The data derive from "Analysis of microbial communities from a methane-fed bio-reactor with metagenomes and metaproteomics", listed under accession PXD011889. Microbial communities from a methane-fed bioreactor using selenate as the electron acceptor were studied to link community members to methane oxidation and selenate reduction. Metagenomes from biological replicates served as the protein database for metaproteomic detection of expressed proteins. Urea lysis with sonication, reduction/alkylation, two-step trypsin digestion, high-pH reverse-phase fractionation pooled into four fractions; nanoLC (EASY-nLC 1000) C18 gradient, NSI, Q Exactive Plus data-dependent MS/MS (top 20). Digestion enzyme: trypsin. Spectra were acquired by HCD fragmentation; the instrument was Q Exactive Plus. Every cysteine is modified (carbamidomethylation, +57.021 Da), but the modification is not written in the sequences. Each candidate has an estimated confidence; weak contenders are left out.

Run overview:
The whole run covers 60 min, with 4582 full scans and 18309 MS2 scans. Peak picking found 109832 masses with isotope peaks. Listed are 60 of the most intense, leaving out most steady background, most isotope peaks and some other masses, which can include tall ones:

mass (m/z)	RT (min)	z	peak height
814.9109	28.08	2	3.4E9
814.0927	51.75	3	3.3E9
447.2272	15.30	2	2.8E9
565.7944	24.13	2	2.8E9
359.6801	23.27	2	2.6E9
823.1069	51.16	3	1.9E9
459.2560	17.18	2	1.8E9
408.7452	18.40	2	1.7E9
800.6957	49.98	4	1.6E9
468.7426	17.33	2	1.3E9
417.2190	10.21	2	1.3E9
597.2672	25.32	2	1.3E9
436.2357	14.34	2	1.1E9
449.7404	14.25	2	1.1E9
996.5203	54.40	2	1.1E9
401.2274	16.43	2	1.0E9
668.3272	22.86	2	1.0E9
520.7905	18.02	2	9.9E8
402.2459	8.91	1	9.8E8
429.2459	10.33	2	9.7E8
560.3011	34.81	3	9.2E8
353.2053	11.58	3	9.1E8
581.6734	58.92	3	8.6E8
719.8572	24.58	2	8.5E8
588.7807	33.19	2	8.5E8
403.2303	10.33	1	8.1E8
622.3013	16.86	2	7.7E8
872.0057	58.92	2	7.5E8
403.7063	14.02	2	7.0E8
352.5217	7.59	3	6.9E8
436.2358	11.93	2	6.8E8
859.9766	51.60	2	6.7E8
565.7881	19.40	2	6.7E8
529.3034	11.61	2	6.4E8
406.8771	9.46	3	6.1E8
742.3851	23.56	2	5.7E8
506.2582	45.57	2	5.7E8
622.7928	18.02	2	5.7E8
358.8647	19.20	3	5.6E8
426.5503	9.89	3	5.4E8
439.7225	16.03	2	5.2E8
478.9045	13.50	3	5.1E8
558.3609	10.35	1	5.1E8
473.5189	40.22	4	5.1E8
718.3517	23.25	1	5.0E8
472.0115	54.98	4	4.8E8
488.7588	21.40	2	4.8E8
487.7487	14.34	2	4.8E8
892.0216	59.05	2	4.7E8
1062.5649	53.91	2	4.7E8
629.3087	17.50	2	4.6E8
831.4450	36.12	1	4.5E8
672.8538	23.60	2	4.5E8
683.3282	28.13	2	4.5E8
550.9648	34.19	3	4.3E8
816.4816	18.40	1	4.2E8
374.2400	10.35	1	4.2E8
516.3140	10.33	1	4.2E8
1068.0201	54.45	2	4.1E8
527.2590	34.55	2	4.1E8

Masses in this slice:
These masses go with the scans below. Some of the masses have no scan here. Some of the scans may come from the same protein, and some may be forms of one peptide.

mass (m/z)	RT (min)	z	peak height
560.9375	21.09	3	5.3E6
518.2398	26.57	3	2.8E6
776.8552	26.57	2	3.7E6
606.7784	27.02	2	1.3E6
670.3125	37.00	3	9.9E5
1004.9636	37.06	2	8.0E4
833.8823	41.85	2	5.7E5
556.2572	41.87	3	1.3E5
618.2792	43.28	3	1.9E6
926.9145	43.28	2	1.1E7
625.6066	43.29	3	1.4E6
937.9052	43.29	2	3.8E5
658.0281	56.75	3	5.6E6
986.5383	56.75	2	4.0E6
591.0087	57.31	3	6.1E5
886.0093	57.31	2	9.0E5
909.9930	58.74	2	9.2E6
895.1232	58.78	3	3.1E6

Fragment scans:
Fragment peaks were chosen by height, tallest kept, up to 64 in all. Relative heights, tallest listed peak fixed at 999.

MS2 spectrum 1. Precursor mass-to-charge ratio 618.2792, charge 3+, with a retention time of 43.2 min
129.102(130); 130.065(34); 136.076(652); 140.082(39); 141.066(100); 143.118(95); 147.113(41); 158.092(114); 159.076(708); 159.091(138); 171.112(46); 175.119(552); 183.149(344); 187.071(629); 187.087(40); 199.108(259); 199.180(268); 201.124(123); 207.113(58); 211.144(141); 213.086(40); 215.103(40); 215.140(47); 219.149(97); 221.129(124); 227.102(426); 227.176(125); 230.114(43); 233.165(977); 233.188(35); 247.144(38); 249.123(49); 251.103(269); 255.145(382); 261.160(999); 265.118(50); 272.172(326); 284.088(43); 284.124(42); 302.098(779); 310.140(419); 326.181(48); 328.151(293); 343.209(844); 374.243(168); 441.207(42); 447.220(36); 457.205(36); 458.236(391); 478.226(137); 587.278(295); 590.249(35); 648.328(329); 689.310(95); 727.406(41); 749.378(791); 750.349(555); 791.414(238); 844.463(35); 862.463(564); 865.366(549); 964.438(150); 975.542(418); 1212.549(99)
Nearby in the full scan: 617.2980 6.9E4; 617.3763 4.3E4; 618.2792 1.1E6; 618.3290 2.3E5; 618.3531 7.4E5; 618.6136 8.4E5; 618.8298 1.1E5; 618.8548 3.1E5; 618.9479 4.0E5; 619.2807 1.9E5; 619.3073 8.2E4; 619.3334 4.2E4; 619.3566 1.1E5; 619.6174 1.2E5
Suggested sequence: DADLPETFVDYEDAPR (0.99)
Assignments: 136.08 imm Y, 158.09 y1-17, 159.08 a2, 175.12 y1, 183.15 int LP-28, 187.07 b2, 199.11 int PE-28, 211.14 int LP, 215.10 int VD, 219.15 int FV-28, 221.13 int TF-28, 227.10 int PE, 247.14 int FV, 249.12 int TF, 255.15 y2-17, 272.17 y2, 284.09 b3-18, 284.12 int DAP, 302.10 b3, 310.14 int PET-18, 326.18 y3-17, 328.15 int PET, 343.21 y3, 441.21 y4-17, 458.24 y4, 587.28 y5, 689.31 int PETFVD, 865.37 y7, 964.44 y8, 1212.55 y10

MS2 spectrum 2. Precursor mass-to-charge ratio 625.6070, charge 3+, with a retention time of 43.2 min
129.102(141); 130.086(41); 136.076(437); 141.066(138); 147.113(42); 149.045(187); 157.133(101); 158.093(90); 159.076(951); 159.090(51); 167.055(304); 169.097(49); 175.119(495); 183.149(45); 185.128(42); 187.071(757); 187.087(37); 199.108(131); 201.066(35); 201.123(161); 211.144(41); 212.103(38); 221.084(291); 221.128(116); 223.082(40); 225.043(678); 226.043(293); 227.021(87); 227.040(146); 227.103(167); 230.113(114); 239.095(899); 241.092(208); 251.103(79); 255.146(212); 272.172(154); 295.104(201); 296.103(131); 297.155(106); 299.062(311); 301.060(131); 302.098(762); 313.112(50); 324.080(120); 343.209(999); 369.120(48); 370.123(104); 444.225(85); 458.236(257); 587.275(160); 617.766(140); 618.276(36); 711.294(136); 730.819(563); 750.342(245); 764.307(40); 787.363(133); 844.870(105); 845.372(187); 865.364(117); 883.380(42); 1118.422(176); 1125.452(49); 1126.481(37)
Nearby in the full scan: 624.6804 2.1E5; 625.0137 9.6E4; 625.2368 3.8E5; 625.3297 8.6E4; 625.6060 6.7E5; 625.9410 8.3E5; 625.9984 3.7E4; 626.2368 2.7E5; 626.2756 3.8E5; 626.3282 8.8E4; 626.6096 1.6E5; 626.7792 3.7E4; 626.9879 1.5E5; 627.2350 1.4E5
Relative to scan 1, this peptide measures about 21.98 Da heavier. Recurring here: that scan's b2, b3, y1, y2, y3, y4, y5 and y7.
Suggested sequence: DADLPETFVDYEDAPR and a sodium ion in place of a proton (+21.982 Da), position not fixed by the fragments (0.90)
Assignments: 136.08 imm Y, 158.09 y1-17, 159.08 a2, 169.10 int AP, 175.12 y1, 183.15 int LP-28, 187.07 b2, 211.14 int LP, 255.15 y2-17, 272.17 y2, 302.10 b3, 343.21 y3, 458.24 y4, 587.28 y5, 711.29 int PE[Cation:Na]TFVD, 730.82 y12^2+, 750.34 y6, 764.31 b7, 787.36 y13^2+, 844.87 y14^2+, 845.37 y14^2+ iso1, 865.36 y7

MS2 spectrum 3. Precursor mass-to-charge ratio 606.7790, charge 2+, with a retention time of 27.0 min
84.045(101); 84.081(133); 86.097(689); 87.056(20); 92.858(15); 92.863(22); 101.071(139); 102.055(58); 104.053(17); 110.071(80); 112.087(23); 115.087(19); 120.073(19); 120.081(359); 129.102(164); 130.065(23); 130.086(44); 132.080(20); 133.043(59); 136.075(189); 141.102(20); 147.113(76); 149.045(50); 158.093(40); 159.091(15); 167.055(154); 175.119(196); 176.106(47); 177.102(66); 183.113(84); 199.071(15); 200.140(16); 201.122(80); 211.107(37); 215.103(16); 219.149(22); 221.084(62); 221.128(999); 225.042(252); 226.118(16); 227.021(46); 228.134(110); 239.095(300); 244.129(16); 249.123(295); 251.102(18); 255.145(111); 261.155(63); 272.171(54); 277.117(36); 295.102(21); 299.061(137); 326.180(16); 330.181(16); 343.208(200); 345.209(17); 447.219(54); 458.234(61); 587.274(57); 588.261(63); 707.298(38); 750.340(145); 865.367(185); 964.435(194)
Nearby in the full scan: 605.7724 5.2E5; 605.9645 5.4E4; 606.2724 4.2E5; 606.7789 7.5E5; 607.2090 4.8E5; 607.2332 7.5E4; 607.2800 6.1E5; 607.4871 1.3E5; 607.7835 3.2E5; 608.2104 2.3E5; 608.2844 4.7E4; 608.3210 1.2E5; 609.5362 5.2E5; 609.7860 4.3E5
Relative to scan 1, this peptide measures about 640.27 Da lighter. The peaks in common include that scan's y1, y2, y3, y4, y5, y7 and y8.
Suggested sequence: TFVDYEDAPR (0.99)
Assignments: 84.05 imm E-18, 102.06 imm E, 112.09 imm R-17, 120.08 imm F, 136.08 imm Y, 158.09 y1-17, 175.12 y1, 215.10 int VD, 221.13 a2, 249.12 b2, 255.15 y2-17, 272.17 y2, 326.18 y3-17, 330.18 b3-18, 343.21 y3, 458.23 y4, 587.27 y5, 750.34 y6, 865.37 y7, 964.44 y8

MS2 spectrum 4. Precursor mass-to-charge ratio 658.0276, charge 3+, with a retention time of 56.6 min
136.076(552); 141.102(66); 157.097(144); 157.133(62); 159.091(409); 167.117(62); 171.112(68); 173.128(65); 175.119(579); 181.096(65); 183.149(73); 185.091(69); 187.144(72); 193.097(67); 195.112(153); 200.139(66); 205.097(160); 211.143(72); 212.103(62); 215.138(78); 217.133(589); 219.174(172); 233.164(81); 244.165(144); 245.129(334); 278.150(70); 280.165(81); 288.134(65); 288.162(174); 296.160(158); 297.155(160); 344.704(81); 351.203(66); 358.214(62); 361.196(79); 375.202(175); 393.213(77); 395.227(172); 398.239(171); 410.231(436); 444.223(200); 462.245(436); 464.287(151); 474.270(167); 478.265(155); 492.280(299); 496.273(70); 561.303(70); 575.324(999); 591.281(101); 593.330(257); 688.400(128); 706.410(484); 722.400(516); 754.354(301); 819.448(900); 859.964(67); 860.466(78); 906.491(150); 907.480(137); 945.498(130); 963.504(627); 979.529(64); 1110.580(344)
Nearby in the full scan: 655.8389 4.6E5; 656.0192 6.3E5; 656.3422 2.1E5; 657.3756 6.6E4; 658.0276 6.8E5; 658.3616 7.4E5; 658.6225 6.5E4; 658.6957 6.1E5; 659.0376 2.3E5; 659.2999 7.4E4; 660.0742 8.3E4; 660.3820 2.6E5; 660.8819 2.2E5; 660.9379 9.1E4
Suggested sequence: GVPPPTVTLFGSPFITWR (0.99)
Assignments: 157.10 b2, 159.09 imm W, 167.12 int PP-28, 175.12 y1, 185.09 int SP, 187.14 int TL-28, 195.11 int PP, 205.10 int FG, 215.14 int TL, 217.13 int PF-28, 245.13 int PF, 278.15 int PPT-18, 288.13 int TW, 296.16 int PPT, 351.20 b4, 358.21 int PFI, 361.20 y2, 393.21 int PPPT, 395.23 int PPTV, 410.23 y6^2+, 462.25 y3, 492.28 int PPPTV, 496.27 int PPTVT, 575.32 y4, 593.33 int PPPTVT, 722.40 y5, 819.45 y6, 859.96 y15^2+, 860.47 y15^2+ iso1, 906.49 y7, 945.50 y8-18, 963.50 y8, 1110.58 y9

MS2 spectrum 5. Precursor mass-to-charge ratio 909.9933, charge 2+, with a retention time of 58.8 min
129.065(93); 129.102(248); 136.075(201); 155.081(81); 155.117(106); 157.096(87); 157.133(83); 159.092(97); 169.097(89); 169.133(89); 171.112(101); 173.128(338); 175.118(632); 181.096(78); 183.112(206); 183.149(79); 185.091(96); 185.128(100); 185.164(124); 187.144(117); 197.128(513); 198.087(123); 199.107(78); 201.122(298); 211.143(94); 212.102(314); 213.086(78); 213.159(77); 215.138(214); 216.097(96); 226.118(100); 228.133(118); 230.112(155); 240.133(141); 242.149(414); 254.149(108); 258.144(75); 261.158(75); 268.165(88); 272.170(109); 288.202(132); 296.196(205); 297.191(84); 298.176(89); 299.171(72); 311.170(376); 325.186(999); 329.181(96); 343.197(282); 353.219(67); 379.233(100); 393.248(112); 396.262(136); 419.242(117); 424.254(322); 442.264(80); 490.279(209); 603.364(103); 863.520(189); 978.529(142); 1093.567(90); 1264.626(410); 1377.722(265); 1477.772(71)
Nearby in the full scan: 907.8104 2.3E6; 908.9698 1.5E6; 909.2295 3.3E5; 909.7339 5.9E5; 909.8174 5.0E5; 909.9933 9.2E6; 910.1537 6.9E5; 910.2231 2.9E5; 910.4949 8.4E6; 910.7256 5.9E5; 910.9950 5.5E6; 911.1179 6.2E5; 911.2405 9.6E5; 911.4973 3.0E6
Suggested sequence: no confident match

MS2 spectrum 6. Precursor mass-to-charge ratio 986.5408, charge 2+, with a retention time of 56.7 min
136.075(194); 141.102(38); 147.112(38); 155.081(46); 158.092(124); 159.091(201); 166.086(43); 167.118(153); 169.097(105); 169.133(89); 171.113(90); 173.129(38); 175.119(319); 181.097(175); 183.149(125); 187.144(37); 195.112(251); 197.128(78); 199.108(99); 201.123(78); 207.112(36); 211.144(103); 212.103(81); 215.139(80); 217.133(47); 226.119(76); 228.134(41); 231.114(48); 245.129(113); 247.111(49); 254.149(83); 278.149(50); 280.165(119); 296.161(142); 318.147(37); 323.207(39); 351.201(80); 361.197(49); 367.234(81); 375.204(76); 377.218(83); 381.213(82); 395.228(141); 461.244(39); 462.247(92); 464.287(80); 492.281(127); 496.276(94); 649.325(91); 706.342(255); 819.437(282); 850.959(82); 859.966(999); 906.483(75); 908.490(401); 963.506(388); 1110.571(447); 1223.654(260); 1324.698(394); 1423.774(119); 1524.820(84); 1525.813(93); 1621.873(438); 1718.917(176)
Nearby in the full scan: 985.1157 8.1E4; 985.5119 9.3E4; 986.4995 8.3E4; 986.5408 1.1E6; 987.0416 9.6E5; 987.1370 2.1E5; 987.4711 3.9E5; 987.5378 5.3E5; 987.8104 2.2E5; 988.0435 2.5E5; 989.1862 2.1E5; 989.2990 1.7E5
The same neutral mass as scan 4, at another charge and at about the same time. Recurring here: that scan's b4, y1, y2, y3, y7, y8, y9 and y15^2+.
Suggested sequence: GVPPPTVTLFGSPFITWR (0.99)
Assignments: 158.09 y1-17, 159.09 imm W, 167.12 int PP-28, 169.13 int VP-28, 171.11 int PT-28, 173.13 int TV-28, 175.12 y1, 181.10 int PT-18, 187.14 int TL-28, 195.11 int PP, 197.13 int VP, 199.11 int PT, 201.12 int TV, 215.14 int TL, 217.13 int PF-28, 245.13 int PF, 254.15 b3, 278.15 int PPT-18, 296.16 int PPT, 323.21 a4, 351.20 b4, 361.20 y2, 395.23 int PPTV, 462.25 y3, 492.28 int PPPTV, 496.28 int PPTVT, 850.96 y15-18^2+, 859.97 y15^2+, 906.48 y7, 908.49 y16^2+, 963.51 y8, 1110.57 y9, 1223.65 y10, 1324.70 y11, 1423.77 y12, 1524.82 y13, 1525.81 y13 iso1, 1621.87 y14, 1718.92 y15

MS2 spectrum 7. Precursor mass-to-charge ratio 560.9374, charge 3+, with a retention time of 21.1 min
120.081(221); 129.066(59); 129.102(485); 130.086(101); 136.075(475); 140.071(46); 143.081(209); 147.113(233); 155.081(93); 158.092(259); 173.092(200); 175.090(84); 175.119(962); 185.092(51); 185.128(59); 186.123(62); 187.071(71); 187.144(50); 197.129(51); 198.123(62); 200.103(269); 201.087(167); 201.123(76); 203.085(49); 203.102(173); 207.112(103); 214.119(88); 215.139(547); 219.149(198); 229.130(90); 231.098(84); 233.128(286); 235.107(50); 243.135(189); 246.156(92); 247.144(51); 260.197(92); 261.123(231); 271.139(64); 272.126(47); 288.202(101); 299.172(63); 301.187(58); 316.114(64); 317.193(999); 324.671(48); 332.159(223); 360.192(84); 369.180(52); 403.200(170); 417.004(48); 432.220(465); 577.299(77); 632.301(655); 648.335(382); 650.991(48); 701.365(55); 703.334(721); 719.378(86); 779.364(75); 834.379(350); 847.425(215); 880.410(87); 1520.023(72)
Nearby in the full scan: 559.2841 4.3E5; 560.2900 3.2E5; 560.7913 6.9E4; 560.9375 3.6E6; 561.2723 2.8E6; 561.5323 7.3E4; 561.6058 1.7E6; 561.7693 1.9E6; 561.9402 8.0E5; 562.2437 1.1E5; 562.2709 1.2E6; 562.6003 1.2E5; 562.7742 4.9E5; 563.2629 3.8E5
Suggested sequence: KSTPYAAQMAAEDAAR (0.99)
Assignments: 136.08 imm Y, 143.08 int AA, 158.09 y1-17, 173.09 int AE-28, 175.09 int MA-28, 175.12 y1, 187.07 int DA, 198.12 b2-18, 200.10 int AQ, 201.09 int AE, 203.09 int MA, 207.11 int YA-28, 229.13 y2-17, 233.13 int PY-28, 235.11 int YA, 246.16 y2, 261.12 int PY, 271.14 int AAQ, 272.13 y5-18^2+, 299.17 b3-18, 316.11 int AED, 317.19 y3, 324.67 b6^2+, 332.16 int PYA, 360.19 b7^2+, 403.20 int PYAA, 432.22 y4, 577.30 b5, 632.30 y6, 648.34 b6, 701.37 b7-18, 703.33 y7, 719.38 b7, 834.38 y8, 847.43 b8

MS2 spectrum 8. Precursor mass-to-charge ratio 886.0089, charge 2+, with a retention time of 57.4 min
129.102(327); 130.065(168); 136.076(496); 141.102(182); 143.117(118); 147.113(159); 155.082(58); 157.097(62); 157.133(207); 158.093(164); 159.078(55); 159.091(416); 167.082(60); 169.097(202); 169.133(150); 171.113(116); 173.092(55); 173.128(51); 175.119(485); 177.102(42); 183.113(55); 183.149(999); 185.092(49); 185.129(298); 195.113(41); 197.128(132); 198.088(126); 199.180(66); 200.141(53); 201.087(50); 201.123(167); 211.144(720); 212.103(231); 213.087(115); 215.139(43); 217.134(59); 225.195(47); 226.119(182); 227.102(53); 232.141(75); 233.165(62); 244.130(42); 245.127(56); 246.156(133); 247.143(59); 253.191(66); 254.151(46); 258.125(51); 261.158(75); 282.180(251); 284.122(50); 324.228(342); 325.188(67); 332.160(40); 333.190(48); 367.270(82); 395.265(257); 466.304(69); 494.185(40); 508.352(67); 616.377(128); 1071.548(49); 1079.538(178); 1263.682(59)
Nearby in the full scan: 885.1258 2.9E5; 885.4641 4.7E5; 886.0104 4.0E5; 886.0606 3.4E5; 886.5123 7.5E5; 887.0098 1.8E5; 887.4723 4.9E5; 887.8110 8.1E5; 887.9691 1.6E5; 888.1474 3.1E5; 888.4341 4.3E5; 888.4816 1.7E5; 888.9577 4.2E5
Suggested sequence: IAPILALGSGFDGLLTGR (0.99)
Assignments: 157.13 a2, 158.09 y1-17, 175.12 y1, 185.13 b2, 232.14 y2, 282.18 b3, 324.23 int PIL, 333.19 y3, 367.27 a4, 395.27 b4, 508.35 b5, 616.38 y6, 1079.54 y11, 1263.68 y13

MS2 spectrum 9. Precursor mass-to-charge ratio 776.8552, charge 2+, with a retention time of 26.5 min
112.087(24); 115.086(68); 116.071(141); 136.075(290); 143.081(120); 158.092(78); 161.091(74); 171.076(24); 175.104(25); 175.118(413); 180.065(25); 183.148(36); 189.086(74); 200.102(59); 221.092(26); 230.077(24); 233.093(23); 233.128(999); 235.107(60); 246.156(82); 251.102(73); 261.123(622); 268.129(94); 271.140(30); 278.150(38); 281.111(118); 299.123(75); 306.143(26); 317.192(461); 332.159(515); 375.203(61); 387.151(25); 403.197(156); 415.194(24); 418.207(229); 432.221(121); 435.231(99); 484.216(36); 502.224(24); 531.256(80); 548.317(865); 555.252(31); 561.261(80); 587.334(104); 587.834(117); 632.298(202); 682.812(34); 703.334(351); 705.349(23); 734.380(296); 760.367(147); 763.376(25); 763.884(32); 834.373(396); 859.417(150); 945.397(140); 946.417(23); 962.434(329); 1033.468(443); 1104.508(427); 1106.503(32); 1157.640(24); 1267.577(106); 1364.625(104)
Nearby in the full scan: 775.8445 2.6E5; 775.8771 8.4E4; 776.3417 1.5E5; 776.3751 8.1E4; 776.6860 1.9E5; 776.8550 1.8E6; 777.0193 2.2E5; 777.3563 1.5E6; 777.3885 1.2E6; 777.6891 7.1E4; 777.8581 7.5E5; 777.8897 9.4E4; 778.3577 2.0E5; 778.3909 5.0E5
Relative to scan 7, the neutral mass is about 128.09 Da lighter. Shared peaks include scan 7's y1, y2, y3, y4, y6, y7 and y8.
Suggested sequence: STPYAAQMAAEDAAR (0.99)
Assignments: 112.09 imm R-17, 115.09 int AA-28, 136.08 imm Y, 143.08 int AA, 158.09 y1-17, 161.09 a2, 171.08 b2-18, 175.12 y1, 189.09 b2, 200.10 int AQ, 233.13 int PY-28, 235.11 int YA, 246.16 y2, 261.12 int PY, 268.13 b3-18, 271.14 int AAQ, 306.14 int YAA, 317.19 y3, 332.16 int PYA, 387.15 int AAED, 403.20 int PYAA, 415.19 y4-17, 432.22 y4, 502.22 b5-18, 531.26 int PYAAQ, 561.26 y5, 632.30 y6, 682.81 y13^2+, 703.33 y7, 834.37 y8, 962.43 y9, 1033.47 y10, 1104.51 y11, 1267.58 y12, 1364.63 y13

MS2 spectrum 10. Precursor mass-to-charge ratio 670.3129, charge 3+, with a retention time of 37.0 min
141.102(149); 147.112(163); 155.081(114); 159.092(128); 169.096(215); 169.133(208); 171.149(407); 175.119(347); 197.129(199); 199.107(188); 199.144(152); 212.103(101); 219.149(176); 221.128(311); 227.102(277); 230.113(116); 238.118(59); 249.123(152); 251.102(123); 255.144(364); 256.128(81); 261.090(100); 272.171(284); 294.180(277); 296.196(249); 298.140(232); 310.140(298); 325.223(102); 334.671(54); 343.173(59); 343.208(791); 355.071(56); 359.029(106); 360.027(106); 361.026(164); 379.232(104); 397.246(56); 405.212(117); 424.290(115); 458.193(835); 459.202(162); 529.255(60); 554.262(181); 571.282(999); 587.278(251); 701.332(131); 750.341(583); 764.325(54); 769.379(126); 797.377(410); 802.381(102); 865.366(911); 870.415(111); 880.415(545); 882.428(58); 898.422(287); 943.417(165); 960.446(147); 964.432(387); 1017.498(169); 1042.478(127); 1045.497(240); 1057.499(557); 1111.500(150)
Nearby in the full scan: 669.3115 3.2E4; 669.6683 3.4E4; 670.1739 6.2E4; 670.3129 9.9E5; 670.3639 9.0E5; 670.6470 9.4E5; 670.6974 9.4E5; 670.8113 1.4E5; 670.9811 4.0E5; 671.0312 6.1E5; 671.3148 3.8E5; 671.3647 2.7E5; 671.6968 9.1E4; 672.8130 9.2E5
Compared with scan 1, this peptide measures about 156.10 Da heavier. The peaks in common include scan 1's y1, y2, y3, y5, y7 and y8. Shifted by that mass: that scan's b2 to 343.17 (b3 here), b3 to 458.19 (b4 here).
Suggested sequence: RDADLPETFVDYEDAPR (0.99)
Assignments: 141.10 int AP-28, 169.10 int AP, 175.12 y1, 199.11 int PE-28, 221.13 int TF-28, 227.10 int PE, 249.12 int TF, 255.14 y2-17, 272.17 y2, 334.67 b6^2+, 343.17 b3, 343.21 y3, 458.19 b4, 554.26 b5-17, 571.28 b5, 587.28 y5, 750.34 y6, 769.38 a7, 797.38 b7, 865.37 y7, 880.42 b8-18, 898.42 b8, 964.43 y8, 1017.50 a9, 1045.50 b9, 1111.50 y9

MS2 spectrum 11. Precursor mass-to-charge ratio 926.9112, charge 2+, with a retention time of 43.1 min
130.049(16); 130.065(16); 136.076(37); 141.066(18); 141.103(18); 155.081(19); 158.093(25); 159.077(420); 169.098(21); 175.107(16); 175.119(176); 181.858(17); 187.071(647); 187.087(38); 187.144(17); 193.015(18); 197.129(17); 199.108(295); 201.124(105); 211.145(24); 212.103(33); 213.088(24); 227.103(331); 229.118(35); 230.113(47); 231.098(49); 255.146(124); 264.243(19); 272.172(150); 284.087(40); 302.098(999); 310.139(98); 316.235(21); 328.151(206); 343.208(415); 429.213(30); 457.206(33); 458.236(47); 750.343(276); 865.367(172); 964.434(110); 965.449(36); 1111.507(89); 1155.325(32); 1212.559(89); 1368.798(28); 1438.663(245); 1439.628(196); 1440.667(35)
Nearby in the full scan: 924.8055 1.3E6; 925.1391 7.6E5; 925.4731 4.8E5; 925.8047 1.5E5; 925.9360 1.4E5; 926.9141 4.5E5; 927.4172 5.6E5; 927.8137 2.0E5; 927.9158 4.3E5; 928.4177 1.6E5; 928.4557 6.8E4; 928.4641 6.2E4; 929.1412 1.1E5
The same neutral mass as scan 1, at another charge and at about the same time. Shared peaks include scan 1's b3, y1, y2, y3, y4, y7, y8 and y10.
Suggested sequence: DADLPETFVDYEDAPR (0.99)
Assignments: 136.08 imm Y, 141.10 int AP-28, 158.09 y1-17, 159.08 a2, 169.10 int AP, 175.12 y1, 187.07 b2, 199.11 int PE-28, 201.12 int DL-28, 211.15 int LP, 213.09 int ET-18, 227.10 int PE, 229.12 int DL, 231.10 int ET, 255.15 y2-17, 272.17 y2, 284.09 b3-18, 302.10 b3, 310.14 int PET-18, 328.15 int PET, 343.21 y3, 458.24 y4, 750.34 y6, 865.37 y7, 964.43 y8, 1111.51 y9, 1212.56 y10, 1438.66 y12

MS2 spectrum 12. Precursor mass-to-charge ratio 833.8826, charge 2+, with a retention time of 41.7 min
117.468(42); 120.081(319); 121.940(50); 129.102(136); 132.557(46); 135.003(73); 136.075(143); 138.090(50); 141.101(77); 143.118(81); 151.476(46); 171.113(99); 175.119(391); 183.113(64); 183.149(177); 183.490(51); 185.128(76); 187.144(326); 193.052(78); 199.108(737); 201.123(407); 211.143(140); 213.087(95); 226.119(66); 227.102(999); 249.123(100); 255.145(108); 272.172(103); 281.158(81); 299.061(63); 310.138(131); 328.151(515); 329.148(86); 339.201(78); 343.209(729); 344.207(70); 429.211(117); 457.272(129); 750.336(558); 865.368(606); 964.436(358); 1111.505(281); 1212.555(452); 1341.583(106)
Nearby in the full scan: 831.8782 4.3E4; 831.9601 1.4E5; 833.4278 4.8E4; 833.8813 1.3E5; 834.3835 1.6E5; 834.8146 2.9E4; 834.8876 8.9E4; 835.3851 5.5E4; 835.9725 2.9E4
Relative to scan 11, this peptide measures about 186.06 Da lighter. The peaks in common include scan 11's y1, y2, y3, y6, y7, y8, y9 and y10.
Suggested sequence: DLPETFVDYEDAPR (0.99)
Assignments: 120.08 imm F, 136.08 imm Y, 175.12 y1, 183.15 int LP-28, 199.11 int PE-28, 201.12 a2, 211.14 int LP, 227.10 int PE, 249.12 int TF, 255.15 y2-17, 272.17 y2, 310.14 int PET-18, 328.15 int PET, 343.21 y3, 750.34 y6, 865.37 y7, 964.44 y8, 1111.51 y9, 1212.56 y10, 1341.58 y11

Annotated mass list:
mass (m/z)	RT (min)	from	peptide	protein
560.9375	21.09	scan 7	KSTPYAAQMAAEDAAR	rpsK
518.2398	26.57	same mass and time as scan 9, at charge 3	STPYAAQMAAEDAAR	rpsK
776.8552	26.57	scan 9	STPYAAQMAAEDAAR	rpsK
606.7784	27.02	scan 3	TFVDYEDAPR	Type 2A encapsulin shell protein SrpI-like domain-containing protein (A0A9W6GV50)
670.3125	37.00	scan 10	RDADLPETFVDYEDAPR	Type 2A encapsulin shell protein SrpI-like domain-containing protein (A0A9W6GV50)
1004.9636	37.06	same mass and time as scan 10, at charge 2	RDADLPETFVDYEDAPR	Type 2A encapsulin shell protein SrpI-like domain-containing protein (A0A9W6GV50)
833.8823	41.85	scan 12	DLPETFVDYEDAPR	Type 2A encapsulin shell protein SrpI-like domain-containing protein (A0A9W6GV50)
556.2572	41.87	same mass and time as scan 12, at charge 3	DLPETFVDYEDAPR	Type 2A encapsulin shell protein SrpI-like domain-containing protein (A0A9W6GV50)
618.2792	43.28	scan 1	DADLPETFVDYEDAPR	Type 2A encapsulin shell protein SrpI-like domain-containing protein (A0A9W6GV50)
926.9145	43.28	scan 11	DADLPETFVDYEDAPR	Type 2A encapsulin shell protein SrpI-like domain-containing protein (A0A9W6GV50)
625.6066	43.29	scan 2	DADLPETFVDYEDAPR, carrying a sodium ion in place of a proton (+21.982 Da) at an undetermined site	Type 2A encapsulin shell protein SrpI-like domain-containing protein (A0A9W6GV50)
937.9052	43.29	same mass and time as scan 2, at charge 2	DADLPETFVDYEDAPR with a sodium ion in place of a proton (+21.982 Da) (unlocalised)	Type 2A encapsulin shell protein SrpI-like domain-containing protein (A0A9W6GV50)
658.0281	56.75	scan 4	GVPPPTVTLFGSPFITWR	Type 2A encapsulin shell protein SrpI-like domain-containing protein (A0A9W6GV50)
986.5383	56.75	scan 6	GVPPPTVTLFGSPFITWR	Type 2A encapsulin shell protein SrpI-like domain-containing protein (A0A9W6GV50)
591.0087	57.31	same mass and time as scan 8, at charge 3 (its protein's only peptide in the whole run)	IAPILALGSGFDGLLTGR	ABC transporter ATP-binding protein (A0ABX6EK23) (rests on one peptide)
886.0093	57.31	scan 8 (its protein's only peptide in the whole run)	IAPILALGSGFDGLLTGR	ABC transporter ATP-binding protein (A0ABX6EK23) (rests on one peptide)
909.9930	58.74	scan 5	no label	-
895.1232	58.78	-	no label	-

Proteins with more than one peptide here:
- Scans 1, 2, 3, 4, 6, 10, 11 and 12: 5 peptides of Type 2A encapsulin shell protein SrpI-like domain-containing protein (LMG27198_24460, A0A9W6GV50, Methylocystis echinoides). These scans cover residues 75-91 and 200-217 of its 315 residues.
- Scans 7 and 9: 2 peptides of Small ribosomal subunit protein uS11 (rpsK, A0A9W6LTI4, Methylocystis echinoides). These scans cover residues 57-72 of its 129 residues.